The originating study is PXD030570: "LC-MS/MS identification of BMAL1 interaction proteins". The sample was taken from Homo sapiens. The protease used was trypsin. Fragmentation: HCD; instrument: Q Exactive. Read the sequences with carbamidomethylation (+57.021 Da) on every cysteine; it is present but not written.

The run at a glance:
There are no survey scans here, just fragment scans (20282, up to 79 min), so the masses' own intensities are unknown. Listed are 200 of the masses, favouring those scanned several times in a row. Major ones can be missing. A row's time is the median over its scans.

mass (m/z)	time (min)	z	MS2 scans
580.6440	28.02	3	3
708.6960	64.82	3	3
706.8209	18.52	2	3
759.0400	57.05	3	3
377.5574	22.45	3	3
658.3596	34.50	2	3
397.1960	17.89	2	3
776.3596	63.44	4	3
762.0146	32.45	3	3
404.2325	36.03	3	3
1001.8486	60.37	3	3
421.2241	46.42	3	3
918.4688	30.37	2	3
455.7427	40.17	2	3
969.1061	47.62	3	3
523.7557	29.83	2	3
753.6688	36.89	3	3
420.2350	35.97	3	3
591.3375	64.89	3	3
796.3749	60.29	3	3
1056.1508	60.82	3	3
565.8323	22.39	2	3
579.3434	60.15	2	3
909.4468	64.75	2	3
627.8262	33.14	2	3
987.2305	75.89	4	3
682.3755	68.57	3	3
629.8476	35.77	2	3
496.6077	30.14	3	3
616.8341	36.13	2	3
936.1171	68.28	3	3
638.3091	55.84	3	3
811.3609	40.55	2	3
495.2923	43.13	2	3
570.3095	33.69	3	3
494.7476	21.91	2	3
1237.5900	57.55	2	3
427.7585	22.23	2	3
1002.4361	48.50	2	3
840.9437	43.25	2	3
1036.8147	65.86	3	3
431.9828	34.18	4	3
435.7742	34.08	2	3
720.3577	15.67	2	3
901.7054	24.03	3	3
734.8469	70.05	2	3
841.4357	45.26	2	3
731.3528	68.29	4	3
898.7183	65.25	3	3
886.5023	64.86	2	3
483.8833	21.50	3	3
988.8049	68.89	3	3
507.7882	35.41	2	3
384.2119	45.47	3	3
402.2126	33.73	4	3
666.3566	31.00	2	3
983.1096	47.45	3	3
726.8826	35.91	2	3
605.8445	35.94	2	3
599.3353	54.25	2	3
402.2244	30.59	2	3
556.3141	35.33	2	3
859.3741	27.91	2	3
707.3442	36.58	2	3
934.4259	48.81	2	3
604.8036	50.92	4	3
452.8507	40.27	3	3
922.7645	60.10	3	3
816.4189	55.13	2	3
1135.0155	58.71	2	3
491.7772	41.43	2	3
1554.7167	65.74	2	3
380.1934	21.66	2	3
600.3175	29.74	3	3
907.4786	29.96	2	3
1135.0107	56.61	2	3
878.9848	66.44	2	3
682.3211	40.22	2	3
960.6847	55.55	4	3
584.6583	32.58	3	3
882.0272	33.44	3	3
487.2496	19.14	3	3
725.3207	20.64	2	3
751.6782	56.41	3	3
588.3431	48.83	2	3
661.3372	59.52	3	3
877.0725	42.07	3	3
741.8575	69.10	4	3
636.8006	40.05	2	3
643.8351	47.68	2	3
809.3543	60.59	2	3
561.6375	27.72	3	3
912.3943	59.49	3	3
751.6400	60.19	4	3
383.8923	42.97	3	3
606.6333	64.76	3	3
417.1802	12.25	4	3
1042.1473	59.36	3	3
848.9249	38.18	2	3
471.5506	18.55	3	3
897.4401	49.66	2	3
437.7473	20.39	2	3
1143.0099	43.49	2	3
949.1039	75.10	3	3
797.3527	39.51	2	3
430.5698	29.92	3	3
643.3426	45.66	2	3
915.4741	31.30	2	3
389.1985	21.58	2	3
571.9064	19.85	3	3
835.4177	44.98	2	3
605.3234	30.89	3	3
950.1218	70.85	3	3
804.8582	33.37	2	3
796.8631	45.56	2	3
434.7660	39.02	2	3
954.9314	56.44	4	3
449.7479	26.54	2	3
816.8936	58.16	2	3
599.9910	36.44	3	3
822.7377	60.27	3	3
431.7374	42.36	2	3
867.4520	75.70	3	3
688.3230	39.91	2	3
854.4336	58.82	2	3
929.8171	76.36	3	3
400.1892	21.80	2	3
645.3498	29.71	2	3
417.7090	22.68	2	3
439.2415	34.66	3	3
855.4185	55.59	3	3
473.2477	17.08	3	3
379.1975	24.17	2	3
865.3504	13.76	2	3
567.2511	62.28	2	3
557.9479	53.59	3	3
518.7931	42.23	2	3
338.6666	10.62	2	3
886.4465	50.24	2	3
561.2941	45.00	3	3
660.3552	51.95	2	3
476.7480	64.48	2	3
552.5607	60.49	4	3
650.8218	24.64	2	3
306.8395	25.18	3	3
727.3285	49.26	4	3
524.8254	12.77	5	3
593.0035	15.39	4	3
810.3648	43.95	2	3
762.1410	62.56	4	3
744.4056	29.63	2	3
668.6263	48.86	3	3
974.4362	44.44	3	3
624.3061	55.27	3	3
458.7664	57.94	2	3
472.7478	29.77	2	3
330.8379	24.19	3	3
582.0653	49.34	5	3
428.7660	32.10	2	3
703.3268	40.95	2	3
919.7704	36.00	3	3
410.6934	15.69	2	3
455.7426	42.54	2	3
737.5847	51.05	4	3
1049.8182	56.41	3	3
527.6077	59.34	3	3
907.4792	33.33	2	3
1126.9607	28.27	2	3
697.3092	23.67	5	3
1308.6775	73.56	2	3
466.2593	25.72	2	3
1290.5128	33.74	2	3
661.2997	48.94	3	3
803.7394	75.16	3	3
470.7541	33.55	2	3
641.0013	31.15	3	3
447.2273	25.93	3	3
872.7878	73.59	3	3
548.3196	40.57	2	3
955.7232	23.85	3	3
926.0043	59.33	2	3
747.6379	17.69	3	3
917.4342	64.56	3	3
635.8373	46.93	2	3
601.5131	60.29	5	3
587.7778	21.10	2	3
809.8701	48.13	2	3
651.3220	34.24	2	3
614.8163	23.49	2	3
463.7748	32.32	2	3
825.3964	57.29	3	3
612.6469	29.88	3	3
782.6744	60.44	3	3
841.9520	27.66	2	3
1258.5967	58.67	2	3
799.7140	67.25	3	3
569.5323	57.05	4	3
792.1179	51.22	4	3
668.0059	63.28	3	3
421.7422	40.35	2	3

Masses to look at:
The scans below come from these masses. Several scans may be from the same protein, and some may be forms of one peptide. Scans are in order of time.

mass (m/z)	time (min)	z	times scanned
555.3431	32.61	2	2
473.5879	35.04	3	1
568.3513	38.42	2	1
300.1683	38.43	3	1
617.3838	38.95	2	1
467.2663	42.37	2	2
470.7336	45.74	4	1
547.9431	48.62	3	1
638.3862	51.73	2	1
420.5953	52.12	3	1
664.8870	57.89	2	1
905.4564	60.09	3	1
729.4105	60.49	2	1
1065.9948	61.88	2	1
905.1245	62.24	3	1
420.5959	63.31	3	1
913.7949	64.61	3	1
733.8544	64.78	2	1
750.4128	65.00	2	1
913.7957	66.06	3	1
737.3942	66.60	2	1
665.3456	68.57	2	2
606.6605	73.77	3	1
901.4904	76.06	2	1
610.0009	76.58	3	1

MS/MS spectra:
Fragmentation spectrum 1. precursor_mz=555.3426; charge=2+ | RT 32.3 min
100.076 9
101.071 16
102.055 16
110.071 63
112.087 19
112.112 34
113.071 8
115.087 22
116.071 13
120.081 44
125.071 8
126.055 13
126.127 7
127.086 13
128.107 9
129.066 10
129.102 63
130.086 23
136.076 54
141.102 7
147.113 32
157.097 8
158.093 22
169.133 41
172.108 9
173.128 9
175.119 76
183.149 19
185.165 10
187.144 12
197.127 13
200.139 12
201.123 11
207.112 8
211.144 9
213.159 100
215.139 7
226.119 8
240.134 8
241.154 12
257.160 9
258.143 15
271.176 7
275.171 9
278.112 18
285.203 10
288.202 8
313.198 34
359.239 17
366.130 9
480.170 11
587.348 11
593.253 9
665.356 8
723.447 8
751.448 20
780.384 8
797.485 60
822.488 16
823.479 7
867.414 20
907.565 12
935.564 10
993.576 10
Rank 1: VGRPIVEALR, near certain, 99%
From: Gem-associated protein 4 (GEMIN4, P57678)
Peak labels: 102.055 Imm-E | 112.087 Imm-R-NH3 | 129.102 a2 | 157.097 b2 | 158.093 y1-NH3 | 175.119 y1 | 271.176 y2-NH3 | 285.203 a3 | 288.202 y2 | 313.198 b3 | 359.239 y3 | 587.348 y5 | 723.447 a7 | 751.448 b7 | 797.485 y7 | 822.488 b8 | 907.565 a9 | 935.564 b9 | 993.576 y9-NH3

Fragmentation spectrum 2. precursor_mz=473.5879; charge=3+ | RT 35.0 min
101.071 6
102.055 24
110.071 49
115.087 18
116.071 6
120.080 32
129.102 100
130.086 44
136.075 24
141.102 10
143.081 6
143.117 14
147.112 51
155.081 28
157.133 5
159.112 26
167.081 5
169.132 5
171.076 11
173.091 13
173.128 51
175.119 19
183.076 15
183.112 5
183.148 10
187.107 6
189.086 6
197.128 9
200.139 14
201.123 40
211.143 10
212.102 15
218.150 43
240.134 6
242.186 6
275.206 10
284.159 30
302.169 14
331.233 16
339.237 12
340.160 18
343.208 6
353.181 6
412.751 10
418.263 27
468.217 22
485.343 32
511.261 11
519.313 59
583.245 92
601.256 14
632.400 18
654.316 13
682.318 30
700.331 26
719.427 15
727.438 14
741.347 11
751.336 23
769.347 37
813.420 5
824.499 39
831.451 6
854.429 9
Rank 1: EAERDVSLTSLAK, near certain, 99%
From: Gem-associated protein 4 (GEMIN4, P57678)
Peak labels: 102.055 a1 | 129.102 y1-H2O | 130.086 y1-NH3 | 147.112 y1 | 159.112 internal-VS-CO | 171.076 internal-TS-H2O | 173.091 a2 | 183.076 b2-H2O | 187.107 internal-VS | 189.086 internal-TS | 200.139 y2-H2O | 201.123 y2-NH3 | 218.150 y2 | 284.159 internal-SLT-H2O | 302.169 internal-SLT | 331.233 y3 | 418.263 y4 | 468.217 b4-H2O | 519.313 y5 | 583.245 b5-H2O | 601.256 b5 | 632.400 y6 | 682.318 b6-H2O | 700.331 b6 | 719.427 y7 | 769.347 b7-H2O

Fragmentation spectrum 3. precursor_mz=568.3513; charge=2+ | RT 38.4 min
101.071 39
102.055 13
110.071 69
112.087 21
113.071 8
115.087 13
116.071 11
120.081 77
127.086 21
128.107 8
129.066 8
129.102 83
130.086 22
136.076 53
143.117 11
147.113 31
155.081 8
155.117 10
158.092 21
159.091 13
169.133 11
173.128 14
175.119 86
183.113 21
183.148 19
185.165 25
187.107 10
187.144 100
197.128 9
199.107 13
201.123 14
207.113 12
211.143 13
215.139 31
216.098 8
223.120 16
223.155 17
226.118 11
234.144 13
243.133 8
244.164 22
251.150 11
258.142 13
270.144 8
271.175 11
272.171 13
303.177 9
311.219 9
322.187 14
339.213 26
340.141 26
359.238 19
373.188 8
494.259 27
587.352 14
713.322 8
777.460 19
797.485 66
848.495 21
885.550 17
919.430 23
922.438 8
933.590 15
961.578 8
Relative to scan 1, the neutral mass is about 26.02 Da heavier. The peaks in common include scan 1's y1, y3, y5 and y7. Shifted by that mass: scan 1's b2 to 183.113, b3 to 339.213, b7 to 777.460, b8 to 848.495, b9 to 961.578.
Rank 1: [Delta:H(2)C(2)]-VGRPIVEALR, very likely, 85%
From: Gem-associated protein 4 (GEMIN4, P57678)
Peak labels: 102.055 Imm-E | 112.087 Imm-R-NH3 | 155.117 a2 | 158.092 y1-NH3 | 175.119 y1 | 183.113 b2 | 271.175 y2-NH3 | 311.219 a3 | 322.187 b3-NH3 | 339.213 b3 | 359.238 y3 | 587.352 y5 | 777.460 b7 | 797.485 y7 | 848.495 b8 | 933.590 a9 | 961.578 b9

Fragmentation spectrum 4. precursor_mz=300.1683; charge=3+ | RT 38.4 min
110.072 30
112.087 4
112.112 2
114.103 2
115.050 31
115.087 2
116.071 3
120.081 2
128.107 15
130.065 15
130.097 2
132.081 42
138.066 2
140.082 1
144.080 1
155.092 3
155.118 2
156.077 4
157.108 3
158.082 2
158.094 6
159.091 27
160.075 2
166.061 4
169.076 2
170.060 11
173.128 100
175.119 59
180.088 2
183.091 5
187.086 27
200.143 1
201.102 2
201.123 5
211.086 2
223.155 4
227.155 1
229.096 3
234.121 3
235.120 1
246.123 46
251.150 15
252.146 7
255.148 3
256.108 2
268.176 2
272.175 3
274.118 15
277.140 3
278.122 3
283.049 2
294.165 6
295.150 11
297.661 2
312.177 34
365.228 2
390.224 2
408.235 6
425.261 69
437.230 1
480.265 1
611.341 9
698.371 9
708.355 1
Rank 1: SLSWLHR, near certain, 99%
From: Gem-associated protein 4 (GEMIN4, P57678)
Peak labels: 110.072 Imm-H | 112.087 Imm-R-NH3 | 157.108 y1-H2O | 158.094 y1-NH3 | 159.091 Imm-W | 173.128 a2 | 175.119 y1 | 201.123 b2 | 223.155 internal-LH-CO | 246.123 internal-SW-CO | 251.150 internal-LH | 256.108 internal-SW-H2O | 274.118 internal-SW | 294.165 prec-H2O+++ | 295.150 y2-NH3 | 297.661 y4-NH3++ | 312.177 y2 | 408.235 y3-NH3 | 425.261 y3 | 437.230 internal-WLH | 611.341 y4 | 698.371 y5

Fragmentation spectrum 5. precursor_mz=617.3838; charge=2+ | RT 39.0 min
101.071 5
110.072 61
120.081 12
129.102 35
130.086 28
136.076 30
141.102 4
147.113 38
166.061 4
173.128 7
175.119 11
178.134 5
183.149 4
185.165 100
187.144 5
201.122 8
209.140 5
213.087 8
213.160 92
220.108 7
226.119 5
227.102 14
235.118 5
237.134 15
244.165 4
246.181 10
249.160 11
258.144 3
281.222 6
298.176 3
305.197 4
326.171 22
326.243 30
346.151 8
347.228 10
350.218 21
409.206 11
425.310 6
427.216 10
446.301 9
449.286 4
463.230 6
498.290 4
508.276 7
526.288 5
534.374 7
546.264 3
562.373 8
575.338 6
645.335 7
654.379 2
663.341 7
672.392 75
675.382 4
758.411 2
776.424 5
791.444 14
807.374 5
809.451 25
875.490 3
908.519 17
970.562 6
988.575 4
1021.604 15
Rank 1: LVIVHPEVTVK, near certain, 99%
From: Gem-associated protein 4 (GEMIN4, P57678)
Peak labels: 110.072 Imm-H | 129.102 y1-H2O | 130.086 y1-NH3 | 147.113 y1 | 173.128 internal-VT-CO | 185.165 a2 | 201.122 internal-VT | 209.140 internal-VH-CO | 213.160 b2 | 227.102 internal-PE | 235.118 internal-HP | 237.134 internal-VH | 246.181 y2 | 326.171 internal-PEV | 326.243 b3 | 347.228 y3 | 350.218 internal-IVH | 425.310 b4 | 427.216 internal-PEVT | 446.301 y4 | 449.286 internal-VIVH | 463.230 internal-VHPE | 526.288 internal-PEVTV | 534.374 a5 | 562.373 b5 | 575.338 y5 | 654.379 y6-H2O | 672.392 y6 | 791.444 y7-H2O | 809.451 y7 | 908.519 y8 | 970.562 b9-H2O | 988.575 b9 | 1021.604 y9

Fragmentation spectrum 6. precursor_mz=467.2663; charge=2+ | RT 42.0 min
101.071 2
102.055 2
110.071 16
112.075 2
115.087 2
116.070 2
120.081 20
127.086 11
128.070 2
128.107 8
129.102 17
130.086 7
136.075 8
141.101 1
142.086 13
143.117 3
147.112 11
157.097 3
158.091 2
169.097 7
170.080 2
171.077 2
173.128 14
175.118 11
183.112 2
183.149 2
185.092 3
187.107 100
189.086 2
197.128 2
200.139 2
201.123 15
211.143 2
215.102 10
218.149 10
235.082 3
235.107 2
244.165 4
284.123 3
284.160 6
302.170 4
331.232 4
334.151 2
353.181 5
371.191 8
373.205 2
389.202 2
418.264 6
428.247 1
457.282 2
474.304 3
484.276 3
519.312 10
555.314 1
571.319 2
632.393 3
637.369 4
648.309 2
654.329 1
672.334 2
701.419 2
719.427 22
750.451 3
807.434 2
Relative to scan 2, the neutral mass is about 485.22 Da lighter. Recurring here: scan 2's y1, y2, y3, y4, y5, y6 and y7. Moved by the same mass: scan 2's b6 to 215.102 (b2 here).
Rank 1: DVSLTSLAK, near certain, 99%
From: Gem-associated protein 4 (GEMIN4, P57678)
Peak labels: 129.102 y1-H2O | 130.086 y1-NH3 | 147.112 y1 | 171.077 internal-TS-H2O | 187.107 a2 | 189.086 internal-TS | 200.139 y2-H2O | 201.123 y2-NH3 | 215.102 b2 | 218.149 y2 | 284.123 b3-H2O | 284.160 internal-SLT-H2O | 302.170 internal-SLT | 331.232 y3 | 373.205 internal-TSLA | 389.202 internal-SLTS | 418.264 y4 | 519.312 y5 | 632.393 y6 | 701.419 y7-H2O | 719.427 y7

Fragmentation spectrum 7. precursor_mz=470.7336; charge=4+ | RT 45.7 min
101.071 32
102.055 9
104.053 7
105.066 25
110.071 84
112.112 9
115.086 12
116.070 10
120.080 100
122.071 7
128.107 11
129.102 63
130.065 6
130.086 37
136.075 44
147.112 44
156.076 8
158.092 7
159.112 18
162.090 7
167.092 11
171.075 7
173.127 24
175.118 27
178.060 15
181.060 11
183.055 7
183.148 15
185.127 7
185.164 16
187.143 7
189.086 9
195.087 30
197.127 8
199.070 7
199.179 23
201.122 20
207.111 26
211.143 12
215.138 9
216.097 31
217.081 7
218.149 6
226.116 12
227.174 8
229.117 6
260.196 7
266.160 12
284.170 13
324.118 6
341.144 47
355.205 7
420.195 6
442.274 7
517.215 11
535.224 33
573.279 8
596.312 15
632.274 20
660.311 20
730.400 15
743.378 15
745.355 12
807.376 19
Rank 1: GHPQDPLLSQFSAM[Oxidation]AHK, near certain, 99%
From: Gem-associated protein 4 (GEMIN4, P57678)
Peak labels: 101.071 Imm-Q | 104.053 Imm-M | 110.071 Imm-H | 120.080 Imm-F | 129.102 y1-H2O | 130.086 y1-NH3 | 147.112 y1 | 167.092 a2 | 195.087 b2 | 266.160 y2-H2O | 284.170 y2 | 341.144 internal-PQD | 355.205 y3 | 420.195 b4 | 517.215 b5-H2O | 535.224 b5 | 573.279 y5 | 596.312 y6-CH4SO | 632.274 b6 | 660.311 y6 | 743.378 y7-CH4SO | 745.355 b7 | 807.376 y7

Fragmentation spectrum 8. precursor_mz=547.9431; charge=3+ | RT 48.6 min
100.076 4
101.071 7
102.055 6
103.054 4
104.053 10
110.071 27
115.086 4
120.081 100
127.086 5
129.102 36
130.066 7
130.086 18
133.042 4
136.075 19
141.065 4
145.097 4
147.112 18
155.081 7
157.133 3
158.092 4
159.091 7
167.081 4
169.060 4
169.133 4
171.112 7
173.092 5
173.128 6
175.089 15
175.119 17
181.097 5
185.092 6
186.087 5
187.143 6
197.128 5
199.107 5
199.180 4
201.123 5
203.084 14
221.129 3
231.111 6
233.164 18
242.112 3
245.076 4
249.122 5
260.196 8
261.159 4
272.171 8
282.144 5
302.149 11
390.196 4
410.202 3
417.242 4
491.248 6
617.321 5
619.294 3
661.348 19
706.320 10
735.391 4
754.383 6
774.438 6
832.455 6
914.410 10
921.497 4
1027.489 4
Rank 1: MALPTTICHAELER, very likely, 90%
From: Gem-associated protein 4 (GEMIN4, P57678)
Peak labels: 102.055 Imm-E | 104.053 Imm-M | 110.071 Imm-H | 133.042 Imm-C(cam) | 158.092 y1-NH3 | 175.089 a2 | 175.119 y1 | 203.084 b2 | 417.242 y3 | 617.321 y5 | 754.383 y6 | 914.410 y7 | 1027.489 y8

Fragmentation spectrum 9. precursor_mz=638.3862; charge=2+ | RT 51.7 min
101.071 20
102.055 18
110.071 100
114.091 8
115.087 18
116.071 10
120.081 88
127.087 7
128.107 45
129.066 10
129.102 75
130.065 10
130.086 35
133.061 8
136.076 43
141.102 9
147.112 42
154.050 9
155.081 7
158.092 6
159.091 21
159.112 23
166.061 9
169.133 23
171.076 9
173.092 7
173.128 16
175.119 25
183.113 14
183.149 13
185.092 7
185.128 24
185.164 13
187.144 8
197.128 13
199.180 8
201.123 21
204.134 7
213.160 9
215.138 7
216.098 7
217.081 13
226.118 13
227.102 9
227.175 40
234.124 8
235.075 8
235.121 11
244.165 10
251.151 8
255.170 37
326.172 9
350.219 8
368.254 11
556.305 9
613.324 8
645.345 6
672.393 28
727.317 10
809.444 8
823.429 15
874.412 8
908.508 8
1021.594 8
Relative to scan 5, the neutral mass is about 42.00 Da heavier. The peaks in common include that scan's y1, y6, y7, y8 and y9. Shifted by that mass: scan 5's b2 to 255.170, b3 to 368.254.
Rank 1: [Acetyl]-LVIVHPEVTVK, likely, 80%
From: Gem-associated protein 4 (GEMIN4, P57678), if the peptide is right
Peak labels: 102.055 Imm-E | 110.071 Imm-H | 128.107 a1 | 129.102 y1-H2O | 130.086 y1-NH3 | 147.112 y1 | 227.175 a2 | 255.170 b2 | 326.172 internal-PEV | 350.219 internal-IVH | 368.254 b3 | 672.393 y6 | 809.444 y7 | 908.508 y8 | 1021.594 y9

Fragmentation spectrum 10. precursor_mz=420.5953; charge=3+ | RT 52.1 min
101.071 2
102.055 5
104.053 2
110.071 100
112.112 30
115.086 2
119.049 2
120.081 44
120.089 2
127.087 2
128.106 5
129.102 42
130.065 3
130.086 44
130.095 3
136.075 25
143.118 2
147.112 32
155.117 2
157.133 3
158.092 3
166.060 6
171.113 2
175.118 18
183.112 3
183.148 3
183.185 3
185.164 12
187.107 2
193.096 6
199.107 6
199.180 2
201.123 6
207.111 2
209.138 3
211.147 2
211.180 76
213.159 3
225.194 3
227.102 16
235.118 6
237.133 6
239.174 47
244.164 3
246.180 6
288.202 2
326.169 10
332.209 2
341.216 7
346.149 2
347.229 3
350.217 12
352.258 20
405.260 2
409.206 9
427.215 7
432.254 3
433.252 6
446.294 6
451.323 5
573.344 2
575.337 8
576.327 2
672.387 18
Relative to scan 5, the neutral mass is about 26.01 Da heavier. Shared peaks include scan 5's y1, y2, y3, y4, y5 and y6. Moved by the same mass: that scan's b2 to 239.174, b3 to 352.258, b4 to 451.323.
Rank 1: [Delta:H(2)C(2)]-LVIVHPEVTVK, very likely, 90%
From: Gem-associated protein 4 (GEMIN4, P57678)
Peak labels: 102.055 Imm-E | 110.071 Imm-H | 112.112 a1 | 129.102 y1-H2O | 130.086 y1-NH3 | 147.112 y1 | 183.112 internal-VT-H2O | 185.164 internal-VI-CO | 199.107 internal-PE-CO | 201.123 internal-VT | 209.138 internal-VH-CO | 211.180 a2 | 213.159 internal-VI | 227.102 internal-PE | 235.118 internal-HP | 237.133 internal-VH | 239.174 b2 | 246.180 y2 | 326.169 internal-PEV | 347.229 y3 | 350.217 internal-IVH | 352.258 b3 | 427.215 internal-PEVT | 446.294 y4 | 451.323 b4 | 575.337 y5 | 672.387 y6

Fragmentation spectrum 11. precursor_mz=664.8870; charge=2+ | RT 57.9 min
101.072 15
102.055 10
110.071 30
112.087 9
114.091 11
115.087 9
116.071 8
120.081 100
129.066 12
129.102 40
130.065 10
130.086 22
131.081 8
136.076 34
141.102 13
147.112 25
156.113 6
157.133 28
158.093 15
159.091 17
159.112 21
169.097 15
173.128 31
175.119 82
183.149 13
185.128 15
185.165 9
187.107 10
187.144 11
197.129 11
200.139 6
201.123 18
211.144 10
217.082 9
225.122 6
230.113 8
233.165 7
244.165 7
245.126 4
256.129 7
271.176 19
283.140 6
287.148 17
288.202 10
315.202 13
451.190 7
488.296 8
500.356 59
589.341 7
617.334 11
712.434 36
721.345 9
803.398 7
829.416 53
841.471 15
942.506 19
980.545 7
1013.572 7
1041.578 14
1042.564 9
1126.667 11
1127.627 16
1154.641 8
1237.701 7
Rank 1: ALFRQ[Deamidated]PDLVLR, near certain, 99%
From: Gem-associated protein 4 (GEMIN4, P57678)
Peak labels: 112.087 Imm-R-NH3 | 120.081 Imm-F | 157.133 a2 | 158.093 y1-NH3 | 175.119 y1 | 185.128 b2 | 271.176 y2-NH3 | 288.202 y2 | 488.296 b4 | 500.356 y4 | 589.341 a5 | 617.334 b5 | 712.434 y6 | 829.416 b7 | 841.471 y7 | 942.506 b8 | 980.545 y8-NH3 | 1013.572 a9 | 1041.578 b9 | 1127.627 y9-NH3 | 1154.641 b10

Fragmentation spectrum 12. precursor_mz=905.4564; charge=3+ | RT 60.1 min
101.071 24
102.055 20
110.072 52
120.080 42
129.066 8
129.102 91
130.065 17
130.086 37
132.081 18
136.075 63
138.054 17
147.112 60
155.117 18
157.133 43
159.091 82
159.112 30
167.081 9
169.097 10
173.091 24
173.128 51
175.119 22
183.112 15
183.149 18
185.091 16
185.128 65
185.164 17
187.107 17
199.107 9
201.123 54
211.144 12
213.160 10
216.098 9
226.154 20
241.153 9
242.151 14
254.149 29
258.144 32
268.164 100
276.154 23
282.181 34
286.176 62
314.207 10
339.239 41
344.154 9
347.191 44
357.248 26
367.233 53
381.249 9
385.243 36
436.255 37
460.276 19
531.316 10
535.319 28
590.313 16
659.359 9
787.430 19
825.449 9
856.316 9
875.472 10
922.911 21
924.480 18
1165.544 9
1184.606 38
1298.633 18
Rank 1: LATVISVWNSDTQNPYHQQALAEK selected as M+1, toss-up, 50%; LATVISVWN[Deamidated]SDTQNPYHQQALAEK, long shot, 25%; LATVISVWNSDTQ[Deamidated]NPYHQQALAEK, long shot, 10%
From: Gem-associated protein 4 (GEMIN4, P57678)
Peak labels for the leading candidate: 101.071 Imm-Q | 102.055 Imm-E | 110.072 Imm-H | 129.102 y1-H2O | 130.086 y1-NH3 | 136.075 Imm-Y | 147.112 y1 | 157.133 a2 | 159.091 Imm-W | 159.112 internal-SV-CO | 169.097 internal-SV-H2O | 173.091 internal-AT | 173.128 internal-TV-CO | 183.112 internal-TV-H2O | 185.128 b2 | 185.164 internal-VI-CO | 187.107 internal-SV | 201.123 internal-TV | 213.160 internal-VI | 258.144 y2-H2O | 268.164 b3-H2O | 276.154 y2 | 286.176 b3 | 314.207 internal-TVI | 344.154 internal-TQN | 347.191 y3 | 357.248 a4 | 367.233 b4-H2O | 385.243 b4 | 460.276 y4 | 531.316 y5 | 787.430 y7 | 924.480 y8 | 1184.606 y10 | 1298.633 y11

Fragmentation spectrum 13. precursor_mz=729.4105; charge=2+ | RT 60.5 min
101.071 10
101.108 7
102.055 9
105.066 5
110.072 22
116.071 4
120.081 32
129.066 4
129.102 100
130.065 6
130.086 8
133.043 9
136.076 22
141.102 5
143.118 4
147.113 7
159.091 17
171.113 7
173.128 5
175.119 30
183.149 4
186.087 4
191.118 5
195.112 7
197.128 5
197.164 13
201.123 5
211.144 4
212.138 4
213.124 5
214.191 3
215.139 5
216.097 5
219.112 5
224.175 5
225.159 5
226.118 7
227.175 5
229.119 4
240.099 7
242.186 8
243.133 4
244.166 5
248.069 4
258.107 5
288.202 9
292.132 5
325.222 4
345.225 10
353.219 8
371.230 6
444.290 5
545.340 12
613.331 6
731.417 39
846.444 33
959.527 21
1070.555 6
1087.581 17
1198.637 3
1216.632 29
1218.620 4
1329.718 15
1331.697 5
Rank 1: KLEQLDWTVGLR, near certain, 99%
From: Gem-associated protein 4 (GEMIN4, P57678)
Peak labels: 101.071 Imm-Q | 101.108 a1 | 102.055 Imm-E | 143.118 internal-GL-CO | 159.091 Imm-W | 171.113 internal-GL | 173.128 internal-TV-CO | 175.119 y1 | 201.123 internal-TV | 214.191 a2 | 215.139 internal-LE-CO | 224.175 b2-H2O | 225.159 b2-NH3 | 229.119 internal-LD | 240.099 internal-EQ-H2O | 242.186 b2 | 243.133 internal-LE | 258.107 internal-EQ | 288.202 y2 | 345.225 y3 | 353.219 b3-H2O | 371.230 b3 | 444.290 y4 | 545.340 y5 | 731.417 y6 | 846.444 y7 | 959.527 y8 | 1070.555 y9-NH3 | 1087.581 y9 | 1216.632 y10 | 1329.718 y11

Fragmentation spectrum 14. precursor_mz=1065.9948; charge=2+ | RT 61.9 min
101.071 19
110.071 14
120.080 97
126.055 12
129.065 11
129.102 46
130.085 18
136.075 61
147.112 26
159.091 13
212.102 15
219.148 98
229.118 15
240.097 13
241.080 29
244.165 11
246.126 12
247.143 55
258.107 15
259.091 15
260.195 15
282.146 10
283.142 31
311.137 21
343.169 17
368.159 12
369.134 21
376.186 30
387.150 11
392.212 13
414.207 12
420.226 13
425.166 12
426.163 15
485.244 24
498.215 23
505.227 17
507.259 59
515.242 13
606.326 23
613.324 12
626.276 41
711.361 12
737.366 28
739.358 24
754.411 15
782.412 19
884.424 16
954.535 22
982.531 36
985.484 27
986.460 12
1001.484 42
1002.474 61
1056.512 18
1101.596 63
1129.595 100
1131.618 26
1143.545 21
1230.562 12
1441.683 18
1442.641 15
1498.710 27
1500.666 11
Rank 1: FVEEQGPNSSATFMVSCLK, near certain, 99%
From: Gem-associated protein 4 (GEMIN4, P57678)
Peak labels: 101.071 Imm-Q | 120.080 Imm-F | 129.102 y1-H2O | 130.085 y1-NH3 | 147.112 y1 | 219.148 a2 | 247.143 b2 | 260.195 y2 | 376.186 b3 | 387.150 internal-EEQ | 420.226 y3 | 505.227 b4 | 507.259 y4 | 606.326 y5 | 737.366 y6 | 884.424 y7 | 985.484 y8 | 1056.512 y9 | 1143.545 y10 | 1230.562 y11 | 1441.683 y13 | 1498.710 y14

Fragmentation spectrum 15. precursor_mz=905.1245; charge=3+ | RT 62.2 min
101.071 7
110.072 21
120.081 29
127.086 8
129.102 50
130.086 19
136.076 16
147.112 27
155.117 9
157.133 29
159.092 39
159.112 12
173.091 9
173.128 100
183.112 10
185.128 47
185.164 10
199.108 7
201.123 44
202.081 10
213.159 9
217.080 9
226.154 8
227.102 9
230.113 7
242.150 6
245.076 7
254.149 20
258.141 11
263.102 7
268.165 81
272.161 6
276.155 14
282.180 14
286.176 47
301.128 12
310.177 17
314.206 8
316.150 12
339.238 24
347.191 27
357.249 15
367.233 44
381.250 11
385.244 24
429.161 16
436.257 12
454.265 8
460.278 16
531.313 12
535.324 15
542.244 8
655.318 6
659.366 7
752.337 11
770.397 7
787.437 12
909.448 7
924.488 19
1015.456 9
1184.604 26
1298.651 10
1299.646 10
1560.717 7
Rank 1: LATVISVWNSDTQNPYHQQALAEK, near certain, 99%
From: Gem-associated protein 4 (GEMIN4, P57678)
Peak labels: 101.071 Imm-Q | 110.072 Imm-H | 129.102 y1-H2O | 130.086 y1-NH3 | 136.076 Imm-Y | 147.112 y1 | 157.133 a2 | 159.092 Imm-W | 173.091 internal-AT | 173.128 internal-TV-CO | 183.112 internal-TV-H2O | 185.128 b2 | 185.164 internal-VI-CO | 201.123 internal-TV | 202.081 internal-NS | 213.159 internal-VI | 217.080 internal-DT | 230.113 internal-TQ | 254.149 internal-ATV-H2O | 258.141 y2-H2O | 268.165 b3-H2O | 272.161 internal-ATV | 276.155 y2 | 286.176 b3 | 301.128 internal-WN | 314.206 internal-TVI | 347.191 y3 | 357.249 a4 | 367.233 b4-H2O | 385.244 b4 | 460.278 y4 | 531.313 y5 | 659.366 y6 | 770.397 y7-NH3 | 787.437 y7 | 924.488 y8 | 1184.604 y10 | 1298.651 y11 | 1299.646 y11 isotope

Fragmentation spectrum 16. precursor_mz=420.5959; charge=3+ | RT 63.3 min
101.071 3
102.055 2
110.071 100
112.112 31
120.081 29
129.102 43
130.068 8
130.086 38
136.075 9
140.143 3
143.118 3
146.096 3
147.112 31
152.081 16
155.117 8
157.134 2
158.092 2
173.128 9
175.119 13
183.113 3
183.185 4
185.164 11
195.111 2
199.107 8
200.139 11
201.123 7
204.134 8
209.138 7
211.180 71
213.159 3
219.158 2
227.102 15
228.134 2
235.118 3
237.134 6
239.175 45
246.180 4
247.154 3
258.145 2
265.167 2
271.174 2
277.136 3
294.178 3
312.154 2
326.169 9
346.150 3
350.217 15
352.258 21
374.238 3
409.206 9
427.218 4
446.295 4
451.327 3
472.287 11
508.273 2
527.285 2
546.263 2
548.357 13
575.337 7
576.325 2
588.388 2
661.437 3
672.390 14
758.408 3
Same precursor as scan 10, but 11 min later. Shared peaks include scan 10's b2, b3, b4, y1, y2, y4, y5 and y6.
Rank 1: [Delta:H(2)C(2)]-LVIVHPEVTVK, very likely, 90%
From: Gem-associated protein 4 (GEMIN4, P57678)
Peak labels: 102.055 Imm-E | 110.071 Imm-H | 112.112 a1 | 129.102 y1-H2O | 130.086 y1-NH3 | 147.112 y1 | 173.128 internal-VT-CO | 183.113 internal-VT-H2O | 185.164 internal-VI-CO | 199.107 internal-PE-CO | 201.123 internal-VT | 209.138 internal-VH-CO | 211.180 a2 | 213.159 internal-VI | 227.102 internal-PE | 235.118 internal-HP | 237.134 internal-VH | 239.175 b2 | 246.180 y2 | 326.169 internal-PEV | 350.217 internal-IVH | 352.258 b3 | 427.218 internal-PEVT | 446.295 y4 | 451.327 b4 | 575.337 y5 | 588.388 b5 | 672.390 y6

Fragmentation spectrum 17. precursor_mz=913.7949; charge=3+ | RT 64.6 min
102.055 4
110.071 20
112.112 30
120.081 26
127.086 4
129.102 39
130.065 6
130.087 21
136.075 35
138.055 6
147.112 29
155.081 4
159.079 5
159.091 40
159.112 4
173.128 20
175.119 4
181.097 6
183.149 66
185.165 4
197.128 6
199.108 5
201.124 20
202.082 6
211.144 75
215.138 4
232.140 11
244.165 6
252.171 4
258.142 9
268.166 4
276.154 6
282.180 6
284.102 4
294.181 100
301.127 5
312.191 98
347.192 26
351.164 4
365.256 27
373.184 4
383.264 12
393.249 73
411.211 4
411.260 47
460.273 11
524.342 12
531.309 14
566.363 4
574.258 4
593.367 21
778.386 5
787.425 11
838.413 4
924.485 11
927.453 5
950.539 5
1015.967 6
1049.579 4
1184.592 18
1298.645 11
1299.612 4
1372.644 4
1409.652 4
Against scan 15, the neutral mass is about 26.01 Da heavier. Recurring here: scan 15's y2, y3, y4, y5, y7, y8, y10 and y11. Moved by the same mass: scan 15's b2 to 211.144, b3 to 312.191, b4 to 411.260.
Rank 1: [Delta:H(2)C(2)]-LATVISVWNSDTQNPYHQQALAEK, very likely, 90%
From: Gem-associated protein 4 (GEMIN4, P57678)
Peak labels: 102.055 Imm-E | 110.071 Imm-H | 112.112 a1 | 129.102 y1-H2O | 130.087 y1-NH3 | 136.075 Imm-Y | 147.112 y1 | 159.091 Imm-W | 173.128 internal-TV-CO | 183.149 a2 | 201.124 internal-TV | 202.082 internal-NS | 211.144 b2 | 258.142 y2-H2O | 276.154 y2 | 294.181 b3-H2O | 301.127 internal-WN | 312.191 b3 | 347.192 y3 | 373.184 internal-SVW | 383.264 a4 | 393.249 b4-H2O | 411.260 b4 | 460.273 y4 | 524.342 b5 | 531.309 y5 | 593.367 b6-H2O | 787.425 y7 | 924.485 y8 | 1184.592 y10 | 1298.645 y11

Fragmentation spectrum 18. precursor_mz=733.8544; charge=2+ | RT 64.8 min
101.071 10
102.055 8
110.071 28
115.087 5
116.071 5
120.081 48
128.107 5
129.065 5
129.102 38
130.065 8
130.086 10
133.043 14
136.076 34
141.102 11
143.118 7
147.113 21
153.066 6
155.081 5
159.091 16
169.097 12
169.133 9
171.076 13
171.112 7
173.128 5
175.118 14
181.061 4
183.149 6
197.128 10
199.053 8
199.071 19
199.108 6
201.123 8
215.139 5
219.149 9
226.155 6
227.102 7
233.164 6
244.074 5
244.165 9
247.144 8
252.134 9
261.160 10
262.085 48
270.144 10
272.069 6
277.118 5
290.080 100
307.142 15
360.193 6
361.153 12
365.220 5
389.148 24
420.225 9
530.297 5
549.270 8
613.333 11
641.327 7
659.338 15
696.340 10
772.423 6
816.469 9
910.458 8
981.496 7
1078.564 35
Rank 1: CEVPATLFEICK, near certain, 99%
From: Gem-associated protein 4 (GEMIN4, P57678)
Peak labels: 102.055 Imm-E | 120.081 Imm-F | 129.102 y1-H2O | 130.086 y1-NH3 | 133.043 a1 | 141.102 internal-PA-CO | 147.113 y1 | 169.097 internal-PA | 169.133 internal-VP-CO | 197.128 internal-VP | 215.139 internal-TL | 233.164 internal-LF-CO | 252.134 internal-PAT-H2O | 261.160 internal-LF | 262.085 a2 | 270.144 internal-PAT | 272.069 b2-H2O | 277.118 internal-FE | 290.080 b2 | 307.142 y2 | 361.153 a3 | 389.148 b3 | 420.225 y3 | 530.297 internal-PATLF | 549.270 y4 | 659.338 internal-PATLFE | 696.340 y5 | 910.458 y7 | 981.496 y8 | 1078.564 y9

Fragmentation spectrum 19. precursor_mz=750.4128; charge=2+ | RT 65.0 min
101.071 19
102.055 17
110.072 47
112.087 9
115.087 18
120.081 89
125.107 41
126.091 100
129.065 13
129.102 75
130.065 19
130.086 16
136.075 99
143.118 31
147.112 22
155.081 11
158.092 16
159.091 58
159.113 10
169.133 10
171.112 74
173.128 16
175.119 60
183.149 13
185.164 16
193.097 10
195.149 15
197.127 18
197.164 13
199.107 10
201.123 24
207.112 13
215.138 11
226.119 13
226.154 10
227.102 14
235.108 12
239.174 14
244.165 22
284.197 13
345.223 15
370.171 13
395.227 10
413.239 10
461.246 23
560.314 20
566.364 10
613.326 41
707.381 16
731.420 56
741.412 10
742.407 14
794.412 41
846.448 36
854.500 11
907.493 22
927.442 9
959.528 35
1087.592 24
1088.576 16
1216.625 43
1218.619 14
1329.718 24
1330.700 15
Compared with scan 13, this peptide measures about 42.00 Da heavier. Shared peaks include that scan's y1, y3, y6, y7, y8, y9, y10 and y11. Shifted by that mass: scan 13's b2 to 284.197, b3 to 413.239.
Rank 1: [Acetyl]-KLEQLDWTVGLR, very likely, 85%
From: Gem-associated protein 4 (GEMIN4, P57678)
Peak labels: 101.071 Imm-Q | 102.055 Imm-E | 112.087 Imm-R-NH3 | 143.118 a1 | 158.092 y1-NH3 | 159.091 Imm-W | 171.112 b1 | 175.119 y1 | 284.197 b2 | 345.223 y3 | 395.227 b3-H2O | 413.239 b3 | 731.420 y6 | 741.412 prec-H2O++ | 846.448 y7 | 959.528 y8 | 1087.592 y9 | 1216.625 y10 | 1329.718 y11

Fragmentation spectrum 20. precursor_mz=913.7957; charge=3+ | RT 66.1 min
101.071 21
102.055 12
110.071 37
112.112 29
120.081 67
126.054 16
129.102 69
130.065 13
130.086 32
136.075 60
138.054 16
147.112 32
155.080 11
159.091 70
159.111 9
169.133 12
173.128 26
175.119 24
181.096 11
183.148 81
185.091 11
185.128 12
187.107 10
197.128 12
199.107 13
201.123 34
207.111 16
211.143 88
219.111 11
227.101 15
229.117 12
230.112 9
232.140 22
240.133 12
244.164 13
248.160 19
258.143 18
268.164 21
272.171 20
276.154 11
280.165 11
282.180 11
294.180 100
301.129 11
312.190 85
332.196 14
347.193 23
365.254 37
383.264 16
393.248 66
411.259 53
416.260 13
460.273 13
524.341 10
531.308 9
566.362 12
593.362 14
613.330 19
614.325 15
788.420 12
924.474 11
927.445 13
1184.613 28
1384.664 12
Rank 1: [Delta:H(2)C(2)]-LATVISVWNSDTQNPYHQQALAEK, toss-up, 40%
From: Gem-associated protein 4 (GEMIN4, P57678), if the peptide is right
Peak labels: 101.071 Imm-Q | 102.055 Imm-E | 110.071 Imm-H | 112.112 a1 | 129.102 y1-H2O | 130.086 y1-NH3 | 136.075 Imm-Y | 147.112 y1 | 159.091 Imm-W | 159.111 internal-SV-CO | 173.128 internal-TV-CO | 183.148 a2 | 185.128 internal-AL | 187.107 internal-SV | 201.123 internal-TV | 211.143 b2 | 230.112 internal-TQ | 258.143 y2-H2O | 276.154 y2 | 294.180 b3-H2O | 301.129 internal-WN | 312.190 b3 | 347.193 y3 | 383.264 a4 | 393.248 b4-H2O | 411.259 b4 | 460.273 y4 | 524.341 b5 | 531.308 y5 | 593.362 b6-H2O

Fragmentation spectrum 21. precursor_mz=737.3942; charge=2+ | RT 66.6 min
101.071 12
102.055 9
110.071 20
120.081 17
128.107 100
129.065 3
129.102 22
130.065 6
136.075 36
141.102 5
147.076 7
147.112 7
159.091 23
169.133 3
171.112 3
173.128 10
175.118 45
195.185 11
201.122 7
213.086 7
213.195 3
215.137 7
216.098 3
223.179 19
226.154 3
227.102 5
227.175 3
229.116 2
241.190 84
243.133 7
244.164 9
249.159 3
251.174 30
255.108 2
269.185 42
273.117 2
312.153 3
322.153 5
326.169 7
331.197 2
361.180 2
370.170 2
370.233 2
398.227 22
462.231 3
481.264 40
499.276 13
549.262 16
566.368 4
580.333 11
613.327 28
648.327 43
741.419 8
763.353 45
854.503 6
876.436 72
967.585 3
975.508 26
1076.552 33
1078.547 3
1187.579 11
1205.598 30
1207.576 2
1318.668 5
Rank 1: [Acetyl]-LLETVIDVSTADR, very likely, 85%
From: Gem-associated protein 4 (GEMIN4, P57678)
Peak labels: 102.055 Imm-E | 128.107 a1 | 173.128 internal-TV-CO | 175.118 y1 | 201.122 internal-TV | 215.137 internal-LE-CO | 229.116 internal-ID | 241.190 a2 | 243.133 internal-LE | 251.174 b2-H2O | 269.185 b2 | 273.117 y2-NH3 | 361.180 y3 | 370.233 a3 | 398.227 b3 | 462.231 y4 | 481.264 b4-H2O | 499.276 b4 | 549.262 y5 | 580.333 b5-H2O | 648.327 y6 | 763.353 y7 | 876.436 y8 | 975.508 y9 | 1076.552 y10 | 1187.579 y11-H2O | 1205.598 y11 | 1318.668 y12

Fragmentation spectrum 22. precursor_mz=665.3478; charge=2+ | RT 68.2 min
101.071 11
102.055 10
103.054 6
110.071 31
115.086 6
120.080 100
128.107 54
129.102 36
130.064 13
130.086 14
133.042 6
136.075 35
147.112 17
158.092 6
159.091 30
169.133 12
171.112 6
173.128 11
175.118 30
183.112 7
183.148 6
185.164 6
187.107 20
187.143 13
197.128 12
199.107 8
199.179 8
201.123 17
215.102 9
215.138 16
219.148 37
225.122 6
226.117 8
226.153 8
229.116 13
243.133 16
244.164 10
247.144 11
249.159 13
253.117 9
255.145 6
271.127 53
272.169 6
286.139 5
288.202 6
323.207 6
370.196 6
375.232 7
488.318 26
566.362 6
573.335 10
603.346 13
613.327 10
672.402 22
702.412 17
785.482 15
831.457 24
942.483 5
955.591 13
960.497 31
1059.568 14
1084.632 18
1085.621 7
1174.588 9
Rank 1: [Acetyl]-LDVEEVDLSLR, likely, 80%
From: Gem-associated protein 4 (GEMIN4, P57678), if the peptide is right
Peak labels: 102.055 Imm-E | 128.107 a1 | 158.092 y1-NH3 | 175.118 y1 | 243.133 a2 | 253.117 b2-H2O | 271.127 b2 | 288.202 y2 | 370.196 b3 | 375.232 y3 | 488.318 y4 | 603.346 y5 | 702.412 y6 | 831.457 y7 | 942.483 y8-H2O | 960.497 y8 | 1059.568 y9 | 1174.588 y10

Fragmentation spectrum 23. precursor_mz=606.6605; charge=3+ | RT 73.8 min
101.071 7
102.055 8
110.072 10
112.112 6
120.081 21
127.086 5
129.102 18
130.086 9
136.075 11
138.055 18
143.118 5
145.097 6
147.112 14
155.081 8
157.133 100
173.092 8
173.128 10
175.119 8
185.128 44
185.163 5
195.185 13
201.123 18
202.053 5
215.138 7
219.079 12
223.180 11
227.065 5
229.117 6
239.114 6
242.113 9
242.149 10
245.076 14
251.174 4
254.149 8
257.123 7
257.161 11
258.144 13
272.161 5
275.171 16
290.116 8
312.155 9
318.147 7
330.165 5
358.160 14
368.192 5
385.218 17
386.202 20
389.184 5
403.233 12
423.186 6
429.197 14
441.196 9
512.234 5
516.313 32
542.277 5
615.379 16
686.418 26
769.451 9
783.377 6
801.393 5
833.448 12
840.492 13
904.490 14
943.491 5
Rank 1: ALEDITASIAM[Oxidation]AVIQQK, near certain, 99%
From: Gem-associated protein 4 (GEMIN4, P57678)
Peak labels: 101.071 Imm-Q | 102.055 Imm-E | 129.102 y1-H2O | 130.086 y1-NH3 | 145.097 internal-TA-CO | 147.112 y1 | 155.081 internal-TA-H2O | 157.133 a2 | 173.092 internal-TA | 173.128 internal-SI-CO | 185.128 b2 | 201.123 internal-SI | 215.138 internal-IT | 219.079 internal-AM[Oxidation] | 227.065 internal-ED-H2O | 229.117 internal-DI | 242.149 internal-IQ | 245.076 internal-ED | 254.149 internal-ASI-H2O | 257.123 internal-QQ | 257.161 y2-H2O | 258.144 y2-NH3 | 272.161 internal-ASI | 275.171 y2 | 290.116 internal-AM[Oxidation]A | 312.155 internal-DIT-H2O | 318.147 internal-M[Oxidation]AV | 330.165 internal-DIT | 358.160 internal-LED | 385.218 y3-H2O | 386.202 y3-NH3 | 389.184 internal-AM[Oxidation]AV | 403.233 y3 | 429.197 b4 | 516.313 y4 | 542.277 b5 | 615.379 y5 | 686.418 y6 | 769.451 y7-CH4SO | 801.393 b8 | 833.448 y7 | 840.492 y8-CH4SO | 904.490 y8

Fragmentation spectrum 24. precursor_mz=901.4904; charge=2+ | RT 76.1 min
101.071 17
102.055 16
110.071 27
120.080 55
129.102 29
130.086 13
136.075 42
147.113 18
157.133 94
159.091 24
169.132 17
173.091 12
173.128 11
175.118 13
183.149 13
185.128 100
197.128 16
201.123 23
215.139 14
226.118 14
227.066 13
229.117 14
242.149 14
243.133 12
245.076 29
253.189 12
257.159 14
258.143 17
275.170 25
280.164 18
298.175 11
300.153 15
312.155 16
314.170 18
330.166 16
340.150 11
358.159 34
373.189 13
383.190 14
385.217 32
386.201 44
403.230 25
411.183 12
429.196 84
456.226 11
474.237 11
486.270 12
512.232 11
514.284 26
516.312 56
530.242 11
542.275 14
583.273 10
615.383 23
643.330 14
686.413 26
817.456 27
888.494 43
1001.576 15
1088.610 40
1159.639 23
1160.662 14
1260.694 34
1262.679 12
Relative to scan 23, the neutral mass is about 15.99 Da lighter. The peaks in common include scan 23's b4, b5, y1, y2, y3, y4, y5 and y6. Moved by the same mass: that scan's y7 to 817.456, y8 to 888.494.
Rank 1: ALEDITASIAMAVIQQK, near certain, 99%
From: Gem-associated protein 4 (GEMIN4, P57678)
Peak labels: 101.071 Imm-Q | 102.055 Imm-E | 129.102 y1-H2O | 130.086 y1-NH3 | 147.113 y1 | 157.133 a2 | 173.091 internal-TA | 173.128 internal-SI-CO | 185.128 b2 | 197.128 internal-IT-H2O | 201.123 internal-SI | 215.139 internal-IT | 227.066 internal-ED-H2O | 229.117 internal-DI | 242.149 internal-IQ | 243.133 internal-LE | 245.076 internal-ED | 257.159 y2-H2O | 258.143 y2-NH3 | 275.170 y2 | 312.155 internal-DIT-H2O | 314.170 b3 | 330.166 internal-DIT | 340.150 internal-LED-H2O | 358.159 internal-LED | 373.189 internal-AMAV | 385.217 y3-H2O | 386.201 y3-NH3 | 403.230 y3 | 411.183 b4-H2O | 429.196 b4 | 514.284 a5 | 516.312 y4 | 542.275 b5 | 615.383 y5 | 643.330 b6 | 686.413 y6 | 817.456 y7 | 888.494 y8 | 1001.576 y9 | 1088.610 y10 | 1159.639 y11 | 1260.694 y12

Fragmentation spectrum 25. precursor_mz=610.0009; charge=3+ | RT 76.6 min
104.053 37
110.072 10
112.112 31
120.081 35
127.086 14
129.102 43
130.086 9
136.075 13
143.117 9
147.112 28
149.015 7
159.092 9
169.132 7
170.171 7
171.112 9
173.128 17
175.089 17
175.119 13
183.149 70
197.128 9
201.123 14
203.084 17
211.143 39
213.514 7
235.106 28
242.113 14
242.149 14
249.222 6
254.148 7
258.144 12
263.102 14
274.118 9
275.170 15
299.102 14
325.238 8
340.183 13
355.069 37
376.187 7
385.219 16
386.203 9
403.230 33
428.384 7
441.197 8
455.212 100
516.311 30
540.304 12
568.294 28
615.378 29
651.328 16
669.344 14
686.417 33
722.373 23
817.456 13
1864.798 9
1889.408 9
Relative to scan 24, this peptide measures about 26.01 Da heavier. Recurring here: scan 24's y1, y2, y3, y4, y5, y6 and y7. Moved by the same mass: scan 24's b2 to 211.143, b3 to 340.183, b4 to 455.212, b5 to 568.294, b6 to 669.344.
Rank 1: [Delta:H(2)C(2)]-ALEDITASIAMAVIQQK, very likely, 90%
From: Gem-associated protein 4 (GEMIN4, P57678)
Peak labels: 104.053 Imm-M | 129.102 y1-H2O | 130.086 y1-NH3 | 143.117 internal-AV-CO | 147.112 y1 | 171.112 internal-AV | 173.128 internal-SI-CO | 175.089 internal-AM-CO | 183.149 a2 | 201.123 internal-SI | 203.084 internal-AM | 211.143 b2 | 242.149 internal-IQ | 258.144 y2-NH3 | 274.118 internal-AMA | 275.170 y2 | 340.183 b3 | 385.219 y3-H2O | 386.203 y3-NH3 | 403.230 y3 | 455.212 b4 | 516.311 y4 | 540.304 a5 | 568.294 b5 | 615.378 y5 | 651.328 b6-H2O | 669.344 b6 | 686.417 y6 | 722.373 b7-H2O | 817.456 y7

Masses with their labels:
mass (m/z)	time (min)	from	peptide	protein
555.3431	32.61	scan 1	VGRPIVEALR	GEMIN4
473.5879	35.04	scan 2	EAERDVSLTSLAK	GEMIN4
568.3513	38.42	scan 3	[Delta:H(2)C(2)]-VGRPIVEALR	GEMIN4
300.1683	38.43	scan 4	SLSWLHR	GEMIN4
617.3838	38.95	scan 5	LVIVHPEVTVK	GEMIN4
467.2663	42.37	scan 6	DVSLTSLAK	GEMIN4
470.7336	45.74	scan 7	GHPQDPLLSQFSAM[Oxidation]AHK	GEMIN4
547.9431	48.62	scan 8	MALPTTICHAELER	GEMIN4
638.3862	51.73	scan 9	[Acetyl]-LVIVHPEVTVK (uncertain)	GEMIN4, if the peptide is right
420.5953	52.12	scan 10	[Delta:H(2)C(2)]-LVIVHPEVTVK	GEMIN4
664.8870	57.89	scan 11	ALFRQ[Deamidated]PDLVLR	GEMIN4
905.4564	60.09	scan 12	LATVISVWNSDTQNPYHQQALAEK selected as M+1 (modification uncertain)	GEMIN4
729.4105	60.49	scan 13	KLEQLDWTVGLR	GEMIN4
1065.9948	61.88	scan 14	FVEEQGPNSSATFMVSCLK	GEMIN4
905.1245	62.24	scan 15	LATVISVWNSDTQNPYHQQALAEK	GEMIN4
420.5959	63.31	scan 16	[Delta:H(2)C(2)]-LVIVHPEVTVK	GEMIN4
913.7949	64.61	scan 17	[Delta:H(2)C(2)]-LATVISVWNSDTQNPYHQQALAEK	GEMIN4
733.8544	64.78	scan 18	CEVPATLFEICK	GEMIN4
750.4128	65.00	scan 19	[Acetyl]-KLEQLDWTVGLR	GEMIN4
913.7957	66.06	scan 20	[Delta:H(2)C(2)]-LATVISVWNSDTQNPYHQQALAEK (only a guess)	GEMIN4, if the peptide is right
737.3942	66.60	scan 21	[Acetyl]-LLETVIDVSTADR	GEMIN4
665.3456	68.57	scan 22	[Acetyl]-LDVEEVDLSLR (uncertain)	GEMIN4, if the peptide is right
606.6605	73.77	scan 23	ALEDITASIAM[Oxidation]AVIQQK	GEMIN4
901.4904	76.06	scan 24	ALEDITASIAMAVIQQK	GEMIN4
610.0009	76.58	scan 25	[Delta:H(2)C(2)]-ALEDITASIAMAVIQQK	GEMIN4

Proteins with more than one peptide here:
- Scans 1, 2, 3, 4, 5, 6, 7, 8, 10, 11, 12, 13, 14, 15, 16, 17, 18, 19, 21, 23, 24 and 25: 14 peptides of Gem-associated protein 4 (GEMIN4, P57678). These scans cover residues 42-51, 130-143, 172-188, 269-292, 295-307, 398-414, 446-469, 552-562, 590-608, 755-773 and 784-795 of its 1058 residues. Scans 9, 20 and 22 may belong here too.